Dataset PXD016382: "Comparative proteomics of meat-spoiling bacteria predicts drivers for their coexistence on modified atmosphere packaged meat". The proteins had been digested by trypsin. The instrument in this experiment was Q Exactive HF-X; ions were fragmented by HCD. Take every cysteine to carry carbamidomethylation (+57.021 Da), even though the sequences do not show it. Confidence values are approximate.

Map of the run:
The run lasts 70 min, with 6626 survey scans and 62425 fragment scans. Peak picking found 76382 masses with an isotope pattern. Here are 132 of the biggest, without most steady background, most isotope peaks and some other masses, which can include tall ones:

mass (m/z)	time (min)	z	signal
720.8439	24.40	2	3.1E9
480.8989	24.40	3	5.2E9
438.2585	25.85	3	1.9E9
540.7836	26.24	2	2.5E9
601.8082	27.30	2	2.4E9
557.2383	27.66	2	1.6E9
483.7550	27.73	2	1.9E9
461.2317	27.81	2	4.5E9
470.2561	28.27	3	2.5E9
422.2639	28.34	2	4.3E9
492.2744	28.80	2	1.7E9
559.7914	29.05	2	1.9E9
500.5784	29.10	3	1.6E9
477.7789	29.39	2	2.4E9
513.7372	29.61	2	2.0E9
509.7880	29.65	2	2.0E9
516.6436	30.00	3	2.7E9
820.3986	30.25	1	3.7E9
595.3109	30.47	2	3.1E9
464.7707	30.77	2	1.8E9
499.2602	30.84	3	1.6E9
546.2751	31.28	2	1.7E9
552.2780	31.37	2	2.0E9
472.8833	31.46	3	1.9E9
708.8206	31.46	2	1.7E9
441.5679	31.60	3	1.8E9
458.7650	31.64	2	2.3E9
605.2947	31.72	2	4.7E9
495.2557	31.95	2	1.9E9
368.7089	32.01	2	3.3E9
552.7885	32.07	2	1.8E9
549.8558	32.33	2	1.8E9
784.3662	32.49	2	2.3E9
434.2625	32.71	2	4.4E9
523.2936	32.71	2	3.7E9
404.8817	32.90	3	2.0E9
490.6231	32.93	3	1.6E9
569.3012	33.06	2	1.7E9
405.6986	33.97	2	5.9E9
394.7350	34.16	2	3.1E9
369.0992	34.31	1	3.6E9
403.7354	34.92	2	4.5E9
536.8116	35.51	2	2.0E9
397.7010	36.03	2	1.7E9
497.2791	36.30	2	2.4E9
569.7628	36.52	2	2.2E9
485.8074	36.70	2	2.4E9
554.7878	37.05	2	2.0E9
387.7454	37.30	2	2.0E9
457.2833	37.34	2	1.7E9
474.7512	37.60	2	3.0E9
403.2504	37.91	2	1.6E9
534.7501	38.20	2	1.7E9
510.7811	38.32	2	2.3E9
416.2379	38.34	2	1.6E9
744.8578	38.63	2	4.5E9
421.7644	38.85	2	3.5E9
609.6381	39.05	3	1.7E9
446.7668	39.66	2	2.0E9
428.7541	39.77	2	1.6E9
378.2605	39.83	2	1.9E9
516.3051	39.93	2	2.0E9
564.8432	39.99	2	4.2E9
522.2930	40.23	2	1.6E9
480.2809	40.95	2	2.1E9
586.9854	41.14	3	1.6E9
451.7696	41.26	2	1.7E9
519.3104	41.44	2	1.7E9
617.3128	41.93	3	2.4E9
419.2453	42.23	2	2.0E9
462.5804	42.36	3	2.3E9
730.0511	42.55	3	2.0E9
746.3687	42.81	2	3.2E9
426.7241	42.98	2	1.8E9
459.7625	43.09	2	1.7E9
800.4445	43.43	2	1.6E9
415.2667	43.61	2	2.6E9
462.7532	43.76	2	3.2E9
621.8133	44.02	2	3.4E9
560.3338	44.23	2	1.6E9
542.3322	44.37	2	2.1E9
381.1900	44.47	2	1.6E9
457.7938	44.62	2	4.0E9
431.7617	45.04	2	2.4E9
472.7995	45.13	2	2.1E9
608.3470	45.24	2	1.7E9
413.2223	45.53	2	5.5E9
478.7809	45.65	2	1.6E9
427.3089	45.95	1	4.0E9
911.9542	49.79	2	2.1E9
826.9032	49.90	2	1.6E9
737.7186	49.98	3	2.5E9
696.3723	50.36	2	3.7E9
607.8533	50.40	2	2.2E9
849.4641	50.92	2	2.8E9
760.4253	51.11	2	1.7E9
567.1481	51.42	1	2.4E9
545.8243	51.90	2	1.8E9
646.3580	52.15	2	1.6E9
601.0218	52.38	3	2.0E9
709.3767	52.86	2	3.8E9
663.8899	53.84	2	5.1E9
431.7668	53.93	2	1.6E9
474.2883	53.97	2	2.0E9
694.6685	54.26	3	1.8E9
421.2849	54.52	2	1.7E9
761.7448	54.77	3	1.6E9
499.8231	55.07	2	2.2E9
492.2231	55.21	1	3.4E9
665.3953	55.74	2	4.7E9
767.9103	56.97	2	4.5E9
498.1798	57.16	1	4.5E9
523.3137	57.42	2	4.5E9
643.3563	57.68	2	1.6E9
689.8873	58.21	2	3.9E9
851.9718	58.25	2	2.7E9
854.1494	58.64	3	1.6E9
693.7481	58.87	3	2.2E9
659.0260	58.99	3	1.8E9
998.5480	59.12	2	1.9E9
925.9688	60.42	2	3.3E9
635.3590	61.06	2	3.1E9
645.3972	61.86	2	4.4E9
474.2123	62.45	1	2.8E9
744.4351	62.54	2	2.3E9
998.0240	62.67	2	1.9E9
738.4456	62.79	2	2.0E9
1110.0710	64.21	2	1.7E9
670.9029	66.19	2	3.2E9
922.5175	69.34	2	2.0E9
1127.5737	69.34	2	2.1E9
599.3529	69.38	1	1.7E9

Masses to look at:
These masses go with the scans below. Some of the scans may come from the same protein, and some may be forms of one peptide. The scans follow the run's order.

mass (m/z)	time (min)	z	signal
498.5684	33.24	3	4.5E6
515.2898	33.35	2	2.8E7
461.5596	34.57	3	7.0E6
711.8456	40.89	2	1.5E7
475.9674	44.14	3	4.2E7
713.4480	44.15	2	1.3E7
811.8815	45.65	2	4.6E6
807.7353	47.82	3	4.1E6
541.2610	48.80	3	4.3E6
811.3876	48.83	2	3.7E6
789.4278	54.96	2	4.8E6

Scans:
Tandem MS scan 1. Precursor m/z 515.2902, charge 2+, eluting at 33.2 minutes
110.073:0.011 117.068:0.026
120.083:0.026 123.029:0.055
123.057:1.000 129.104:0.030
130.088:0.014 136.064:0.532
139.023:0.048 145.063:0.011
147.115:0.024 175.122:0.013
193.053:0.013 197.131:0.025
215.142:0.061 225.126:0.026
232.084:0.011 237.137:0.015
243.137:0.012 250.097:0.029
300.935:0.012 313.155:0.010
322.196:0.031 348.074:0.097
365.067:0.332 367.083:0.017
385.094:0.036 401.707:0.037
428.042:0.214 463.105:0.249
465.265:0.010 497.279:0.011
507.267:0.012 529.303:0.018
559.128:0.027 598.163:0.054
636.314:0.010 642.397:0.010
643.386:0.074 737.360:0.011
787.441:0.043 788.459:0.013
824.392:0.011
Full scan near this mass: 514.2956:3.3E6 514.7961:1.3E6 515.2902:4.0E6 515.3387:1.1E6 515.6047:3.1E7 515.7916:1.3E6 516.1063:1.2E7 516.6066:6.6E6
Proposed sequence: ELGSPSQIAK - 0.90
Annotation:
110.073:0.011(n/a) 117.068:0.026(n/a)
120.083:0.026(n/a) 123.029:0.055(n/a)
123.057:1.000(n/a) 129.104:0.030(y_1-H2O)
130.088:0.014(y_1-NH3) 136.064:0.532(n/a)
139.023:0.048(n/a) 145.063:0.011(n/a)
147.115:0.024(y_1) 175.122:0.013(n/a)
193.053:0.013(n/a) 197.131:0.025(n/a)
215.142:0.061(a_2) 225.126:0.026(b_2-H2O)
232.084:0.011(n/a) 237.137:0.015(n/a)
243.137:0.012(b_2) 250.097:0.029(n/a)
300.935:0.012(n/a) 313.155:0.010(n/a)
322.196:0.031(y_6(2+)) 348.074:0.097(n/a)
365.067:0.332(n/a) 367.083:0.017(n/a)
385.094:0.036(n/a) 401.707:0.037(n/a)
428.042:0.214(n/a) 463.105:0.249(n/a)
465.265:0.010(n/a) 497.279:0.011(n/a)
507.267:0.012(n/a) 529.303:0.018(y_5-NH3)
559.128:0.027(n/a) 598.163:0.054(n/a)
636.314:0.010(n/a) 642.397:0.010(n/a)
643.386:0.074(y_6) 737.360:0.011(n/a)
787.441:0.043(y_8) 788.459:0.013(n/a)
824.392:0.011(n/a)

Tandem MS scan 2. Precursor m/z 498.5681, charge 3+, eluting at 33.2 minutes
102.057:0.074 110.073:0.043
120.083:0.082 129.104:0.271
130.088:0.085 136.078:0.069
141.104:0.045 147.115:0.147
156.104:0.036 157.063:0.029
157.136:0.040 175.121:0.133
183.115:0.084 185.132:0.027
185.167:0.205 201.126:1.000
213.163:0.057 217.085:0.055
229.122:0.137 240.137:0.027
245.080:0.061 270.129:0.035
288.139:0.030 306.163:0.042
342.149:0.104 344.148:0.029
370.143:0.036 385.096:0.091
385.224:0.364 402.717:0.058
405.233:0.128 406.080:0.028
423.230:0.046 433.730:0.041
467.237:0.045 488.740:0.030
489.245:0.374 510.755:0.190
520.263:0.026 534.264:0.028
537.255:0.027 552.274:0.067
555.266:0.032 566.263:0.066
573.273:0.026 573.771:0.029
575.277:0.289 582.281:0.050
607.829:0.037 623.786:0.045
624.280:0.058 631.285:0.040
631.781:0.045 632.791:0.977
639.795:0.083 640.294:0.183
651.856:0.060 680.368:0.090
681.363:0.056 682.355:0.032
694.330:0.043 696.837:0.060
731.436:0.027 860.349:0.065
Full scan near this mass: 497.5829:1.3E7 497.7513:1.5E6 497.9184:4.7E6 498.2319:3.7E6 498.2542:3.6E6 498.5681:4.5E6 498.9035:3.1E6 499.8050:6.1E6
Proposed sequence: DLDESERQDVMR at M+1 - 0.99
Annotation:
102.057:0.074(immonium E) 110.073:0.043(n/a)
120.083:0.082(n/a) 129.104:0.271(n/a)
130.088:0.085(n/a) 136.078:0.069(n/a)
141.104:0.045(n/a) 147.115:0.147(n/a)
156.104:0.036(n/a) 157.063:0.029(n/a)
157.136:0.040(n/a) 175.121:0.133(y_1)
183.115:0.084(n/a) 185.132:0.027(n/a)
185.167:0.205(n/a) 201.126:1.000(a_2)
213.163:0.057(n/a) 217.085:0.055(internal ES)
229.122:0.137(b_2) 240.137:0.027(n/a)
245.080:0.061(internal DE) 270.129:0.035(n/a)
288.139:0.030(n/a) 306.163:0.042(y_2)
342.149:0.104(n/a) 344.148:0.029(b_3)
370.143:0.036(n/a) 385.096:0.091(n/a)
385.224:0.364(n/a) 402.717:0.058(y_6(2+))
405.233:0.128(y_3) 406.080:0.028(n/a)
423.230:0.046(n/a) 433.730:0.041(n/a)
467.237:0.045(y_7(2+)) 488.740:0.030(n/a)
489.245:0.374(n/a) 510.755:0.190(y_8(2+))
520.263:0.026(y_4) 534.264:0.028(n/a)
537.255:0.027(n/a) 552.274:0.067(n/a)
555.266:0.032(n/a) 566.263:0.066(n/a)
573.273:0.026(n/a) 573.771:0.029(n/a)
575.277:0.289(y_9(2+)) 582.281:0.050(n/a)
607.829:0.037(n/a) 623.786:0.045(y_10-H2O(2+))
624.280:0.058(y_10-NH3(2+)) 631.285:0.040(n/a)
631.781:0.045(n/a) 632.791:0.977(y_10(2+))
639.795:0.083(n/a) 640.294:0.183(n/a)
651.856:0.060(n/a) 680.368:0.090(n/a)
681.363:0.056(n/a) 682.355:0.032(n/a)
694.330:0.043(n/a) 696.837:0.060(n/a)
731.436:0.027(n/a) 860.349:0.065(n/a)

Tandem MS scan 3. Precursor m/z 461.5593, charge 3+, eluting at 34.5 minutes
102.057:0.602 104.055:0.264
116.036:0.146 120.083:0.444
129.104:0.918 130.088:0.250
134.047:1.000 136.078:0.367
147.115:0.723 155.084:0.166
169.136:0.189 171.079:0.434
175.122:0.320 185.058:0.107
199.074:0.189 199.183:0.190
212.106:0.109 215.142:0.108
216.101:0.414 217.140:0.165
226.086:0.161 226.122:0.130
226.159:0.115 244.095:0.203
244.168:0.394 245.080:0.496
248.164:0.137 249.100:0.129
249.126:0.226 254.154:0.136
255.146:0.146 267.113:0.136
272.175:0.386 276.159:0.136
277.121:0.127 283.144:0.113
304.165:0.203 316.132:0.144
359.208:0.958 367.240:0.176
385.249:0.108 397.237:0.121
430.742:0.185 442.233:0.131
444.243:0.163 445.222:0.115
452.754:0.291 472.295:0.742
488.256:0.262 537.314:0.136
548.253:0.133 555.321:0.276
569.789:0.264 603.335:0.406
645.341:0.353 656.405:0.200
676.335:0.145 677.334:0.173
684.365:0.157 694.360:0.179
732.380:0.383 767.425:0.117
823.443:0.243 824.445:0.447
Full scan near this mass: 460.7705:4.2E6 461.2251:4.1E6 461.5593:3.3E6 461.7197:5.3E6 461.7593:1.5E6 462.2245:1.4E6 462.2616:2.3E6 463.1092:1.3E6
Proposed sequence: NEYDKEMLSPR at M+1 - 0.98
Annotation:
102.057:0.602(immonium E) 104.055:0.264(immonium M)
116.036:0.146(n/a) 120.083:0.444(n/a)
129.104:0.918(n/a) 130.088:0.250(n/a)
134.047:1.000(n/a) 136.078:0.367(immonium Y)
147.115:0.723(n/a) 155.084:0.166(n/a)
169.136:0.189(n/a) 171.079:0.434(n/a)
175.122:0.320(y_1) 185.058:0.107(n/a)
199.074:0.189(n/a) 199.183:0.190(n/a)
212.106:0.109(n/a) 215.142:0.108(n/a)
216.101:0.414(a_2) 217.140:0.165(n/a)
226.086:0.161(b_2-H2O) 226.122:0.130(n/a)
226.159:0.115(n/a) 244.095:0.203(b_2)
244.168:0.394(n/a) 245.080:0.496(n/a)
248.164:0.137(n/a) 249.100:0.129(n/a)
249.126:0.226(n/a) 254.154:0.136(n/a)
255.146:0.146(y_2-NH3) 267.113:0.136(n/a)
272.175:0.386(y_2) 276.159:0.136(n/a)
277.121:0.127(n/a) 283.144:0.113(n/a)
304.165:0.203(n/a) 316.132:0.144(n/a)
359.208:0.958(y_3) 367.240:0.176(n/a)
385.249:0.108(n/a) 397.237:0.121(n/a)
430.742:0.185(y_7(2+)) 442.233:0.131(n/a)
444.243:0.163(n/a) 445.222:0.115(n/a)
452.754:0.291(n/a) 472.295:0.742(y_4)
488.256:0.262(y_8(2+)) 537.314:0.136(n/a)
548.253:0.133(n/a) 555.321:0.276(n/a)
569.789:0.264(y_9(2+)) 603.335:0.406(y_5)
645.341:0.353(n/a) 656.405:0.200(n/a)
676.335:0.145(n/a) 677.334:0.173(n/a)
684.365:0.157(n/a) 694.360:0.179(n/a)
732.380:0.383(y_6) 767.425:0.117(n/a)
823.443:0.243(n/a) 824.445:0.447(n/a)

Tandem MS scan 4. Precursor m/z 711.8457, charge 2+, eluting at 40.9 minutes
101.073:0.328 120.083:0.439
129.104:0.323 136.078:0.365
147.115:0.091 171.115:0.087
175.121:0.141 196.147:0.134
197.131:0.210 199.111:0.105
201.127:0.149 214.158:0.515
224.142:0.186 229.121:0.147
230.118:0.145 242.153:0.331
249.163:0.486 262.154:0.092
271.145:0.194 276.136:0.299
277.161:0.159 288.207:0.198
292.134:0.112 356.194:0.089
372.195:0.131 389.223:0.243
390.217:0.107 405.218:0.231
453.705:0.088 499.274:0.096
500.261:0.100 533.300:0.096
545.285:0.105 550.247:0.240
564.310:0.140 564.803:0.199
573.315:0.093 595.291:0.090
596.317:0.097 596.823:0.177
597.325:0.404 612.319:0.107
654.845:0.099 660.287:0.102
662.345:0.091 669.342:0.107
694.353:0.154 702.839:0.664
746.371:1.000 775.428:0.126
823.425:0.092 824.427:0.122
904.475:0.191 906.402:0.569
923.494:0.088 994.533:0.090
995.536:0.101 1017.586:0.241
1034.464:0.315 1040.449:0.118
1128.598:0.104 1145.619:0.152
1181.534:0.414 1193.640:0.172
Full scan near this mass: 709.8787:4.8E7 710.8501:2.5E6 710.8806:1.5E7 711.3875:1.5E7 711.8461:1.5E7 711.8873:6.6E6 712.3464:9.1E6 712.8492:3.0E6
Proposed sequence: QLFQCPVCQSR - 0.99
Annotation:
101.073:0.328(a_1) 120.083:0.439(immonium F)
129.104:0.323(n/a) 136.078:0.365(n/a)
147.115:0.091(n/a) 171.115:0.087(n/a)
175.121:0.141(y_1) 196.147:0.134(n/a)
197.131:0.210(internal PV) 199.111:0.105(n/a)
201.127:0.149(n/a) 214.158:0.515(a_2)
224.142:0.186(b_2-H2O) 229.121:0.147(n/a)
230.118:0.145(n/a) 242.153:0.331(b_2)
249.163:0.486(n/a) 262.154:0.092(y_2)
271.145:0.194(n/a) 276.136:0.299(internal FQ)
277.161:0.159(n/a) 288.207:0.198(n/a)
292.134:0.112(n/a) 356.194:0.089(n/a)
372.195:0.131(b_3-NH3) 389.223:0.243(b_3)
390.217:0.107(y_3) 405.218:0.231(n/a)
453.705:0.088(y_7(2+)) 499.274:0.096(b_4-H2O)
500.261:0.100(b_4-NH3) 533.300:0.096(n/a)
545.285:0.105(n/a) 550.247:0.240(y_4)
564.310:0.140(n/a) 564.803:0.199(n/a)
573.315:0.093(n/a) 595.291:0.090(n/a)
596.317:0.097(n/a) 596.823:0.177(n/a)
597.325:0.404(n/a) 612.319:0.107(n/a)
654.845:0.099(n/a) 660.287:0.102(b_5-NH3)
662.345:0.091(n/a) 669.342:0.107(n/a)
694.353:0.154(n/a) 702.839:0.664(p-H2O(2+))
746.371:1.000(y_6) 775.428:0.126(n/a)
823.425:0.092(n/a) 824.427:0.122(n/a)
904.475:0.191(n/a) 906.402:0.569(y_7)
923.494:0.088(n/a) 994.533:0.090(n/a)
995.536:0.101(n/a) 1017.586:0.241(n/a)
1034.464:0.315(y_8) 1040.449:0.118(n/a)
1128.598:0.104(n/a) 1145.619:0.152(n/a)
1181.534:0.414(y_9) 1193.640:0.172(n/a)
Looks chimeric with: LYQLELEEKEK (2+, m/z 711.39): y_1 (147.12), b_2 (277.16), b_3 (405.22), y_4 (533.30), y_5 (662.35), y_6 (775.43), y_7 (904.48), y_9 (1145.62)

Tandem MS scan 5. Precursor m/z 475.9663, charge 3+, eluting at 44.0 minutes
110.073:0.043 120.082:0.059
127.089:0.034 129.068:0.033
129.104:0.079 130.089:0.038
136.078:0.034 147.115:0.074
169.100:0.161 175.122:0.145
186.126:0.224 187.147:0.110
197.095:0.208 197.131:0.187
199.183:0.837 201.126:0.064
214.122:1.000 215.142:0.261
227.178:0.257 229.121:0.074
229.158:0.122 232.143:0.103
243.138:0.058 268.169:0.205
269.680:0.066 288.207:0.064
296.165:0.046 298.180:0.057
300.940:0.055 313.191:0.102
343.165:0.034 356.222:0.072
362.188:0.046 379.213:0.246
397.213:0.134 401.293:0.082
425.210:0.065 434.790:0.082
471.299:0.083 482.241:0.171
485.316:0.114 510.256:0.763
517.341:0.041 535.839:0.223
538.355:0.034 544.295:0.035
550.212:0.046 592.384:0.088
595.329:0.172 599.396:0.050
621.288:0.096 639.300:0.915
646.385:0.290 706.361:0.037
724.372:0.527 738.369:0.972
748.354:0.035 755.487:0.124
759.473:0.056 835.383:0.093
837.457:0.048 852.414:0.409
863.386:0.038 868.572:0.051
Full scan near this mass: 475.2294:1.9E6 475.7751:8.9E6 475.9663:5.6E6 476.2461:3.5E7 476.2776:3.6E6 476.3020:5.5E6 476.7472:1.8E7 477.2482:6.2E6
Proposed sequence: EILTTLGVKPQVK - 0.90
Annotation:
110.073:0.043(n/a) 120.082:0.059(n/a)
127.089:0.034(n/a) 129.068:0.033(n/a)
129.104:0.079(y_1-H2O) 130.089:0.038(y_1-NH3)
136.078:0.034(n/a) 147.115:0.074(y_1)
169.100:0.161(n/a) 175.122:0.145(n/a)
186.126:0.224(n/a) 187.147:0.110(n/a)
197.095:0.208(n/a) 197.131:0.187(n/a)
199.183:0.837(n/a) 201.126:0.064(n/a)
214.122:1.000(n/a) 215.142:0.261(a_2)
227.178:0.257(n/a) 229.121:0.074(n/a)
229.158:0.122(y_2-NH3) 232.143:0.103(n/a)
243.138:0.058(b_2) 268.169:0.205(n/a)
269.680:0.066(n/a) 288.207:0.064(n/a)
296.165:0.046(n/a) 298.180:0.057(n/a)
300.940:0.055(n/a) 313.191:0.102(n/a)
343.165:0.034(n/a) 356.222:0.072(b_3)
362.188:0.046(n/a) 379.213:0.246(n/a)
397.213:0.134(n/a) 401.293:0.082(n/a)
425.210:0.065(n/a) 434.790:0.082(y_8(2+))
471.299:0.083(y_4) 482.241:0.171(n/a)
485.316:0.114(y_9(2+)) 510.256:0.763(n/a)
517.341:0.041(n/a) 535.839:0.223(y_10(2+))
538.355:0.034(n/a) 544.295:0.035(n/a)
550.212:0.046(n/a) 592.384:0.088(y_11(2+))
595.329:0.172(n/a) 599.396:0.050(y_5)
621.288:0.096(n/a) 639.300:0.915(n/a)
646.385:0.290(n/a) 706.361:0.037(n/a)
724.372:0.527(n/a) 738.369:0.972(n/a)
748.354:0.035(n/a) 755.487:0.124(y_7)
759.473:0.056(n/a) 835.383:0.093(n/a)
837.457:0.048(n/a) 852.414:0.409(n/a)
863.386:0.038(n/a) 868.572:0.051(y_8)
Looks chimeric with: VNVEMFGR (2+, m/z 476.25): y_1 (175.12), b_2 (214.12), y_2 (232.14), b_3 (313.19), y_3 (379.21), y_4 (510.26), y_5 (639.30), y_6 (738.37), y_7 (852.41)

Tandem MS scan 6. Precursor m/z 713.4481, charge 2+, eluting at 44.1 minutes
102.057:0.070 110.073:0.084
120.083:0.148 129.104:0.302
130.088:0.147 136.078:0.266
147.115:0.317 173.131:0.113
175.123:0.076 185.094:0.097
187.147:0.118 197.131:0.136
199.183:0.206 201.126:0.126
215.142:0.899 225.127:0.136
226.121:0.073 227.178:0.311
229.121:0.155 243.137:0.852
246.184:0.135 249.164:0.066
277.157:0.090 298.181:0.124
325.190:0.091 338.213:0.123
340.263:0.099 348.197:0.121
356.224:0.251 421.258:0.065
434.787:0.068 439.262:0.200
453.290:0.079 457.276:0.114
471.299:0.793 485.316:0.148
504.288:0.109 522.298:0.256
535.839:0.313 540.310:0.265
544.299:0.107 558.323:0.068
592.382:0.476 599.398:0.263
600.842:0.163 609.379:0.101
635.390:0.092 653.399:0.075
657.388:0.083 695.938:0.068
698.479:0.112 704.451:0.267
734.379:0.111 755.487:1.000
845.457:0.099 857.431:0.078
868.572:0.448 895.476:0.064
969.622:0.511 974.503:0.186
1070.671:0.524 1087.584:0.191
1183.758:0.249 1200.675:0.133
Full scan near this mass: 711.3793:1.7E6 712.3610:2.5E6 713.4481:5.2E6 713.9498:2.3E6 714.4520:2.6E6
Same neutral mass as scan 5, in a different charge state and at about the same time. Recurring here: that scan's y_4, y_5, y_7, y_8, y_8(2+), y_9(2+), y_10(2+) and y_11(2+).
Proposed sequence: EILTTLGVKPQVK - 0.99
Annotation:
102.057:0.070(a_1) 110.073:0.084(n/a)
120.083:0.148(n/a) 129.104:0.302(y_1-H2O)
130.088:0.147(y_1-NH3) 136.078:0.266(n/a)
147.115:0.317(y_1) 173.131:0.113(n/a)
175.123:0.076(n/a) 185.094:0.097(n/a)
187.147:0.118(n/a) 197.131:0.136(n/a)
199.183:0.206(n/a) 201.126:0.126(n/a)
215.142:0.899(a_2) 225.127:0.136(b_2-H2O)
226.121:0.073(internal PQ) 227.178:0.311(n/a)
229.121:0.155(n/a) 243.137:0.852(b_2)
246.184:0.135(y_2) 249.164:0.066(n/a)
277.157:0.090(n/a) 298.181:0.124(n/a)
325.190:0.091(internal PQV) 338.213:0.123(b_3-H2O)
340.263:0.099(n/a) 348.197:0.121(n/a)
356.224:0.251(b_3) 421.258:0.065(n/a)
434.787:0.068(y_8(2+)) 439.262:0.200(b_4-H2O)
453.290:0.079(y_4-H2O) 457.276:0.114(b_4)
471.299:0.793(y_4) 485.316:0.148(y_9(2+))
504.288:0.109(n/a) 522.298:0.256(n/a)
535.839:0.313(y_10(2+)) 540.310:0.265(b_5-H2O)
544.299:0.107(n/a) 558.323:0.068(b_5)
592.382:0.476(y_11(2+)) 599.398:0.263(y_5)
600.842:0.163(n/a) 609.379:0.101(n/a)
635.390:0.092(n/a) 653.399:0.075(b_6-H2O)
657.388:0.083(n/a) 695.938:0.068(n/a)
698.479:0.112(n/a) 704.451:0.267(n/a)
734.379:0.111(n/a) 755.487:1.000(y_7)
845.457:0.099(n/a) 857.431:0.078(n/a)
868.572:0.448(y_8) 895.476:0.064(n/a)
969.622:0.511(y_9) 974.503:0.186(n/a)
1070.671:0.524(y_10) 1087.584:0.191(n/a)
1183.758:0.249(y_11) 1200.675:0.133(n/a)
Looks chimeric with: ILIIEDEKNLAR (2+, m/z 713.93): y_1 (175.12), b_2 (227.18), b_3 (340.26), y_7 (845.46), y_8 (974.50), y_9 (1087.58), y_10 (1200.68)

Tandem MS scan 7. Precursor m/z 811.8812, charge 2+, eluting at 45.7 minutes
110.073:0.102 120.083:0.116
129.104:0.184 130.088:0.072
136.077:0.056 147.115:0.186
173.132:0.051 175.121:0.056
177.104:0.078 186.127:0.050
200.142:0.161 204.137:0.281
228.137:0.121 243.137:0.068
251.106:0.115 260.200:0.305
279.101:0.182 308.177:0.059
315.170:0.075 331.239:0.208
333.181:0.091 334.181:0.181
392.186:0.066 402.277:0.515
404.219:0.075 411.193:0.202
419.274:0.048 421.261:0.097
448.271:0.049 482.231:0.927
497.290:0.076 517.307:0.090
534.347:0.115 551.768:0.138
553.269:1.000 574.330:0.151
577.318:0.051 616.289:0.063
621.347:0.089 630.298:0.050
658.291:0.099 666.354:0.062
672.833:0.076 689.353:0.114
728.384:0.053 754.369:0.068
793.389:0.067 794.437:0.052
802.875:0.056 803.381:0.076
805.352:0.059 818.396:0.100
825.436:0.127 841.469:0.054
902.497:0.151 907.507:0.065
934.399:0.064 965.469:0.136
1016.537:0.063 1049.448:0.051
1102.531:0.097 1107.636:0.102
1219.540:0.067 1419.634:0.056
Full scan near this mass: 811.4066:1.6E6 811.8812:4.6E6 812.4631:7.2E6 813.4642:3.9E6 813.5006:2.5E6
Proposed sequence: DYLEHFEN[Deamidated]GLAEGK - 0.99
Annotation:
110.073:0.102(immonium H) 120.083:0.116(immonium F)
129.104:0.184(y_1-H2O) 130.088:0.072(y_1-NH3)
136.077:0.056(immonium Y) 147.115:0.186(y_1)
173.132:0.051(n/a) 175.121:0.056(n/a)
177.104:0.078(n/a) 186.127:0.050(y_2-H2O)
200.142:0.161(n/a) 204.137:0.281(y_2)
228.137:0.121(n/a) 243.137:0.068(n/a)
251.106:0.115(a_2) 260.200:0.305(n/a)
279.101:0.182(b_2) 308.177:0.059(n/a)
315.170:0.075(y_3-H2O) 331.239:0.208(n/a)
333.181:0.091(y_3) 334.181:0.181(n/a)
392.186:0.066(b_3) 402.277:0.515(n/a)
404.219:0.075(y_4) 411.193:0.202(n/a)
419.274:0.048(n/a) 421.261:0.097(n/a)
448.271:0.049(n/a) 482.231:0.927(n/a)
497.290:0.076(n/a) 517.307:0.090(y_5)
534.347:0.115(n/a) 551.768:0.138(y_10(2+))
553.269:1.000(n/a) 574.330:0.151(y_6)
577.318:0.051(n/a) 616.289:0.063(y_11(2+))
621.347:0.089(n/a) 630.298:0.050(a_5)
658.291:0.099(b_5) 666.354:0.062(n/a)
672.833:0.076(y_12(2+)) 689.353:0.114(y_7)
728.384:0.053(n/a) 754.369:0.068(y_13(2+))
793.389:0.067(n/a) 794.437:0.052(n/a)
802.875:0.056(p-H2O(2+)) 803.381:0.076(p-H2O(2+) M+1)
805.352:0.059(n/a) 818.396:0.100(y_8)
825.436:0.127(n/a) 841.469:0.054(n/a)
902.497:0.151(n/a) 907.507:0.065(n/a)
934.399:0.064(b_7) 965.469:0.136(y_9)
1016.537:0.063(n/a) 1049.448:0.051(n/a)
1102.531:0.097(y_10) 1107.636:0.102(n/a)
1219.540:0.067(b_10) 1419.634:0.056(b_12)

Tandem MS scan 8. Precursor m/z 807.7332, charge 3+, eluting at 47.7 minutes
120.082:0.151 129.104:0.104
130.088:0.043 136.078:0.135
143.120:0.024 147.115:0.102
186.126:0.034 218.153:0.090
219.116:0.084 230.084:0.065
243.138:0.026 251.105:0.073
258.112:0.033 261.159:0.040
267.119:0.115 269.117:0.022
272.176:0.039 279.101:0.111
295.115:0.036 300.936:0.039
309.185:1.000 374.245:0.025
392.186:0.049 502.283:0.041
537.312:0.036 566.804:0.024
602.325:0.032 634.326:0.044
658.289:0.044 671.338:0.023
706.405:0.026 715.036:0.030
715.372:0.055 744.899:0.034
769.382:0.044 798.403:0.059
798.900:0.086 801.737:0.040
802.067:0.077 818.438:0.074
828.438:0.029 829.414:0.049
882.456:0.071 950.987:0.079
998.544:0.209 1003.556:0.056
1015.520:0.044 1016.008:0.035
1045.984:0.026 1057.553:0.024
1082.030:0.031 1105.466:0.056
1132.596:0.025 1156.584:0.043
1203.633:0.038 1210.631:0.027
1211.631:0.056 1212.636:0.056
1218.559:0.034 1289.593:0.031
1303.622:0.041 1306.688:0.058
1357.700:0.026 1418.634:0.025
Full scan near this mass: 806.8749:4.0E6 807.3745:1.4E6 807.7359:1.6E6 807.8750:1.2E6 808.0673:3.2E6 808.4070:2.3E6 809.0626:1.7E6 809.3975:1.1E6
Relative to scan 7, this peptide measures about 798.43 Da heavier. Recurring here: scan 7's b_2, b_3, b_5 and y_1. Moved by the same mass, divided by the ion's charge: scan 7's y_10(2+) to 950.99 (y_17(2+) here), y_11(2+) to 1015.52 (y_18(2+) here).
Proposed sequence: DYLEHFENGLAEGKTEEQIAK - 0.99
Annotation:
120.082:0.151(immonium F) 129.104:0.104(y_1-H2O)
130.088:0.043(y_1-NH3) 136.078:0.135(immonium Y)
143.120:0.024(n/a) 147.115:0.102(y_1)
186.126:0.034(n/a) 218.153:0.090(y_2)
219.116:0.084(n/a) 230.084:0.065(n/a)
243.138:0.026(n/a) 251.105:0.073(a_2)
258.112:0.033(internal AEG) 261.159:0.040(n/a)
267.119:0.115(n/a) 269.117:0.022(n/a)
272.176:0.039(n/a) 279.101:0.111(b_2)
295.115:0.036(n/a) 300.936:0.039(n/a)
309.185:1.000(n/a) 374.245:0.025(n/a)
392.186:0.049(b_3) 502.283:0.041(y_9(2+))
537.312:0.036(n/a) 566.804:0.024(y_10(2+))
602.325:0.032(y_11(2+)) 634.326:0.044(n/a)
658.289:0.044(b_5) 671.338:0.023(n/a)
706.405:0.026(n/a) 715.036:0.030(y_19(3+))
715.372:0.055(y_19(3+) M+1) 744.899:0.034(n/a)
769.382:0.044(n/a) 798.403:0.059(n/a)
798.900:0.086(n/a) 801.737:0.040(p-H2O(3+))
802.067:0.077(p-NH3(3+)) 818.438:0.074(y_7)
828.438:0.029(n/a) 829.414:0.049(n/a)
882.456:0.071(y_16(2+)) 950.987:0.079(y_17(2+))
998.544:0.209(n/a) 1003.556:0.056(y_9)
1015.520:0.044(y_18(2+)) 1016.008:0.035(n/a)
1045.984:0.026(b_18(2+)) 1057.553:0.024(n/a)
1082.030:0.031(n/a) 1105.466:0.056(b_9)
1132.596:0.025(y_10) 1156.584:0.043(n/a)
1203.633:0.038(y_11) 1210.631:0.027(n/a)
1211.631:0.056(n/a) 1212.636:0.056(n/a)
1218.559:0.034(b_10) 1289.593:0.031(b_11)
1303.622:0.041(n/a) 1306.688:0.058(n/a)
1357.700:0.026(n/a) 1418.634:0.025(b_12)

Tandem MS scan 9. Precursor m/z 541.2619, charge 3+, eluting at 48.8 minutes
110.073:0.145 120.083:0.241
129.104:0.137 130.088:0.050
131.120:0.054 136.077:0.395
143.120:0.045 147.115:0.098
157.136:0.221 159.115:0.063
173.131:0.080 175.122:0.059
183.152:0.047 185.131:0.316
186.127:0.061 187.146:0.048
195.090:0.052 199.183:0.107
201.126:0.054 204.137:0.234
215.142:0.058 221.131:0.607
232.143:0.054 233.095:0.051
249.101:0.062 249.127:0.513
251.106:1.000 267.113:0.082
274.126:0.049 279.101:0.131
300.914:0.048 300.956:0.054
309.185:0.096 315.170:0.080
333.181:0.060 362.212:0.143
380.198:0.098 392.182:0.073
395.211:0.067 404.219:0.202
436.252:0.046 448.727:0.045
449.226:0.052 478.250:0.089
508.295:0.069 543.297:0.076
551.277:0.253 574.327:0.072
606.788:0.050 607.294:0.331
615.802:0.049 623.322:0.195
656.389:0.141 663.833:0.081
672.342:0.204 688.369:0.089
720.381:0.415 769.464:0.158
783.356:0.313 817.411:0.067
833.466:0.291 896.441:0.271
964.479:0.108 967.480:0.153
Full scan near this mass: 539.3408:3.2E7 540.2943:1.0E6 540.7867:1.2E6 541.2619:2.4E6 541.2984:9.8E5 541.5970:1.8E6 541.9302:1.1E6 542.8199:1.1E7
Compared with scan 7, the neutral mass is about 0.98 Da lighter. Shared peaks include scan 7's b_2, b_3, y_1, y_2, y_3, y_4 and y_6. Moved by the same mass, divided by the ion's charge: that scan's y_7 to 688.37, y_8 to 817.41, y_9 to 964.48, y_10(2+) to 551.28, y_11(2+) to 615.80.
Proposed sequence: DYLEHFENGLAEGK - 0.99
Annotation:
110.073:0.145(immonium H) 120.083:0.241(immonium F)
129.104:0.137(y_1-H2O) 130.088:0.050(y_1-NH3)
131.120:0.054(n/a) 136.077:0.395(immonium Y)
143.120:0.045(n/a) 147.115:0.098(y_1)
157.136:0.221(n/a) 159.115:0.063(n/a)
173.131:0.080(n/a) 175.122:0.059(n/a)
183.152:0.047(n/a) 185.131:0.316(n/a)
186.127:0.061(y_2-H2O) 187.146:0.048(n/a)
195.090:0.052(n/a) 199.183:0.107(n/a)
201.126:0.054(n/a) 204.137:0.234(y_2)
215.142:0.058(n/a) 221.131:0.607(n/a)
232.143:0.054(n/a) 233.095:0.051(n/a)
249.101:0.062(n/a) 249.127:0.513(n/a)
251.106:1.000(a_2) 267.113:0.082(n/a)
274.126:0.049(n/a) 279.101:0.131(b_2)
300.914:0.048(n/a) 300.956:0.054(n/a)
309.185:0.096(n/a) 315.170:0.080(y_3-H2O)
333.181:0.060(y_3) 362.212:0.143(n/a)
380.198:0.098(internal LEH) 392.182:0.073(b_3)
395.211:0.067(n/a) 404.219:0.202(y_4)
436.252:0.046(n/a) 448.727:0.045(n/a)
449.226:0.052(n/a) 478.250:0.089(n/a)
508.295:0.069(n/a) 543.297:0.076(n/a)
551.277:0.253(y_10(2+)) 574.327:0.072(y_6)
606.788:0.050(y_11-H2O(2+)) 607.294:0.331(n/a)
615.802:0.049(y_11(2+)) 623.322:0.195(n/a)
656.389:0.141(n/a) 663.833:0.081(y_12-NH3(2+))
672.342:0.204(y_12(2+)) 688.369:0.089(y_7)
720.381:0.415(n/a) 769.464:0.158(n/a)
783.356:0.313(n/a) 817.411:0.067(y_8)
833.466:0.291(n/a) 896.441:0.271(n/a)
964.479:0.108(y_9) 967.480:0.153(n/a)
Looks chimeric with: IALCDLYGR (2+, m/z 540.79): y_1 (175.12), b_2 (185.13), y_2 (232.14), y_3 (395.21), y_4 (508.30), y_5 (623.32), y_6 (783.36), y_7 (896.44), y_8 (967.48)

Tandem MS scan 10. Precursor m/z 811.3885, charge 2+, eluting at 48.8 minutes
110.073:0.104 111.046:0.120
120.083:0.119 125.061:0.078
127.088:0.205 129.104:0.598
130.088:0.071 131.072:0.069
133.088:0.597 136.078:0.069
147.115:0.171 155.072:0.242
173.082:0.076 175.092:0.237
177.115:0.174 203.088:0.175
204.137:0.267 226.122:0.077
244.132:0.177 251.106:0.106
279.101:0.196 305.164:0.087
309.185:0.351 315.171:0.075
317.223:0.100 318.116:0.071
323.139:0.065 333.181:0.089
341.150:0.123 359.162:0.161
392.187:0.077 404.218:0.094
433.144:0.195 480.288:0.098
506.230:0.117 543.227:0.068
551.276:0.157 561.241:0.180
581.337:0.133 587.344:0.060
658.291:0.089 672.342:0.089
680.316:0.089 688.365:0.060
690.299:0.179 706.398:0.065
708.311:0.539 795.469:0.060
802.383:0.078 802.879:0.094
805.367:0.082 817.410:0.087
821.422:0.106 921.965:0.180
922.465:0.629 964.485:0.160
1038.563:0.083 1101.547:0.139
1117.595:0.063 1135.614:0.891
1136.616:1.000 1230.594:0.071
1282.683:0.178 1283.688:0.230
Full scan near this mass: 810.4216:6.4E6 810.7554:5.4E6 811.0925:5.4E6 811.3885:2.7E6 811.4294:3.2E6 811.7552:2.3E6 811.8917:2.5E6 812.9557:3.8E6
The same neutral mass as scan 9, in a different charge state and at about the same time. Recurring here: that scan's y_2, y_3, y_4, y_7, y_8, y_9, y_10(2+) and y_12(2+).
Proposed sequence: DYLEHFENGLAEGK - 0.99
Annotation:
110.073:0.104(immonium H) 111.046:0.120(n/a)
120.083:0.119(immonium F) 125.061:0.078(n/a)
127.088:0.205(n/a) 129.104:0.598(y_1-H2O)
130.088:0.071(y_1-NH3) 131.072:0.069(n/a)
133.088:0.597(n/a) 136.078:0.069(immonium Y)
147.115:0.171(y_1) 155.072:0.242(n/a)
173.082:0.076(n/a) 175.092:0.237(n/a)
177.115:0.174(n/a) 203.088:0.175(n/a)
204.137:0.267(y_2) 226.122:0.077(n/a)
244.132:0.177(n/a) 251.106:0.106(a_2)
279.101:0.196(b_2) 305.164:0.087(n/a)
309.185:0.351(n/a) 315.171:0.075(y_3-H2O)
317.223:0.100(n/a) 318.116:0.071(n/a)
323.139:0.065(n/a) 333.181:0.089(y_3)
341.150:0.123(n/a) 359.162:0.161(n/a)
392.187:0.077(b_3) 404.218:0.094(y_4)
433.144:0.195(n/a) 480.288:0.098(n/a)
506.230:0.117(n/a) 543.227:0.068(internal EHFE)
551.276:0.157(y_10(2+)) 561.241:0.180(n/a)
581.337:0.133(n/a) 587.344:0.060(n/a)
658.291:0.089(b_5) 672.342:0.089(y_12(2+))
680.316:0.089(n/a) 688.365:0.060(y_7)
690.299:0.179(n/a) 706.398:0.065(n/a)
708.311:0.539(n/a) 795.469:0.060(n/a)
802.383:0.078(p-H2O(2+)) 802.879:0.094(p-NH3(2+))
805.367:0.082(b_6) 817.410:0.087(y_8)
821.422:0.106(n/a) 921.965:0.180(n/a)
922.465:0.629(n/a) 964.485:0.160(y_9)
1038.563:0.083(n/a) 1101.547:0.139(y_10)
1117.595:0.063(n/a) 1135.614:0.891(n/a)
1136.616:1.000(n/a) 1230.594:0.071(y_11)
1282.683:0.178(n/a) 1283.688:0.230(n/a)

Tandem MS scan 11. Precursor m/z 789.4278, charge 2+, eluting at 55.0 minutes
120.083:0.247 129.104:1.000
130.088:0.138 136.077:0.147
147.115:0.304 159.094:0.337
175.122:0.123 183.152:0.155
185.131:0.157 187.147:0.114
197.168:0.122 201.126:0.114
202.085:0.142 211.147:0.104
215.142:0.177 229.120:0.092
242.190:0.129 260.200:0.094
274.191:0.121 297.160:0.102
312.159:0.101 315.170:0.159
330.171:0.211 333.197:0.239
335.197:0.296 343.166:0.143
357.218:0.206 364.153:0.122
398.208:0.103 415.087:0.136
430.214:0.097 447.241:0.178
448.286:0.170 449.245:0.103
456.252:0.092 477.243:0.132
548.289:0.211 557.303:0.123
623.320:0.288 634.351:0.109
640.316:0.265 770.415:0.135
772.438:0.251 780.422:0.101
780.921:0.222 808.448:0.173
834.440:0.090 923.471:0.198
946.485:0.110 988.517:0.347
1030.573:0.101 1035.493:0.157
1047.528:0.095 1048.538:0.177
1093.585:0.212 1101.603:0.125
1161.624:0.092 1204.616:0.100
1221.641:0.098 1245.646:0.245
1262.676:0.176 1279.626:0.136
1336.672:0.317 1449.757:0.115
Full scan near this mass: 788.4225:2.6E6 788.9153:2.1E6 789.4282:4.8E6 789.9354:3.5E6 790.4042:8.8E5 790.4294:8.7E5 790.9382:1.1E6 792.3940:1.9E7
Proposed sequence: KIDQGIDFLTNWK - 0.99
Annotation:
120.083:0.247(immonium F) 129.104:1.000(y_1-H2O)
130.088:0.138(y_1-NH3) 136.077:0.147(n/a)
147.115:0.304(y_1) 159.094:0.337(immonium W)
175.122:0.123(n/a) 183.152:0.155(n/a)
185.131:0.157(n/a) 187.147:0.114(internal LT-CO)
197.168:0.122(n/a) 201.126:0.114(internal ID-CO)
202.085:0.142(n/a) 211.147:0.104(n/a)
215.142:0.177(internal LT) 229.120:0.092(internal ID)
242.190:0.129(b_2) 260.200:0.094(n/a)
274.191:0.121(n/a) 297.160:0.102(n/a)
312.159:0.101(n/a) 315.170:0.159(n/a)
330.171:0.211(n/a) 333.197:0.239(y_2)
335.197:0.296(n/a) 343.166:0.143(n/a)
357.218:0.206(b_3) 364.153:0.122(n/a)
398.208:0.103(n/a) 415.087:0.136(n/a)
430.214:0.097(y_3-NH3) 447.241:0.178(y_3)
448.286:0.170(n/a) 449.245:0.103(n/a)
456.252:0.092(n/a) 477.243:0.132(internal DFLT)
548.289:0.211(y_4) 557.303:0.123(b_10-H2O(2+))
623.320:0.288(n/a) 634.351:0.109(n/a)
640.316:0.265(n/a) 770.415:0.135(b_7)
772.438:0.251(n/a) 780.422:0.101(p-H2O(2+))
780.921:0.222(p-NH3(2+)) 808.448:0.173(y_6)
834.440:0.090(n/a) 923.471:0.198(y_7)
946.485:0.110(n/a) 988.517:0.347(n/a)
1030.573:0.101(b_9) 1035.493:0.157(n/a)
1047.528:0.095(n/a) 1048.538:0.177(n/a)
1093.585:0.212(y_9) 1101.603:0.125(n/a)
1161.624:0.092(n/a) 1204.616:0.100(y_10-NH3)
1221.641:0.098(y_10) 1245.646:0.245(n/a)
1262.676:0.176(n/a) 1279.626:0.136(n/a)
1336.672:0.317(y_11) 1449.757:0.115(y_12)

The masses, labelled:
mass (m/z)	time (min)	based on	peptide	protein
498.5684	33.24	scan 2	DLDESERQDVMR at M+1	DUF1700 domain-containing protein (A0AAW9JWM1)
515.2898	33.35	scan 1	ELGSPSQIAK	DUF1700 domain-containing protein (A0AAW9JWM1)
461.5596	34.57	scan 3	NEYDKEMLSPR at M+1	Methyltransferase domain-containing protein (A0AAW9JT87)
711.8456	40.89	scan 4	QLFQCPVCQSR	Methyltransferase domain-containing protein (A0AAW9JT87)
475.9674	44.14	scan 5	EILTTLGVKPQVK	DUF1700 domain-containing protein (A0AAW9JWM1)
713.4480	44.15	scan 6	EILTTLGVKPQVK	DUF1700 domain-containing protein (A0AAW9JWM1)
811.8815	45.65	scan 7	DYLEHFEN[Deamidated]GLAEGK	DUF1700 domain-containing protein (A0AAW9JWM1)
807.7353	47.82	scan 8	DYLEHFENGLAEGKTEEQIAK	DUF1700 domain-containing protein (A0AAW9JWM1)
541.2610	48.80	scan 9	DYLEHFENGLAEGK	DUF1700 domain-containing protein (A0AAW9JWM1)
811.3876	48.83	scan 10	DYLEHFENGLAEGK	DUF1700 domain-containing protein (A0AAW9JWM1)
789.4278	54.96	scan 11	KIDQGIDFLTNWK	Methyltransferase domain-containing protein (A0AAW9JT87)

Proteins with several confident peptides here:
- Scans 1, 2, 5, 6, 7, 8, 9 and 10: 5 peptides of DUF1700 domain-containing protein (RAK27_15335, A0AAW9JWM1). These scans cover residues 16-71 of its 214 residues.
- Scans 3, 4 and 11: 3 peptides of Methyltransferase domain-containing protein (RAK27_15500, A0AAW9JT87). These scans cover residues 3-26 and 60-70 of its 285 residues.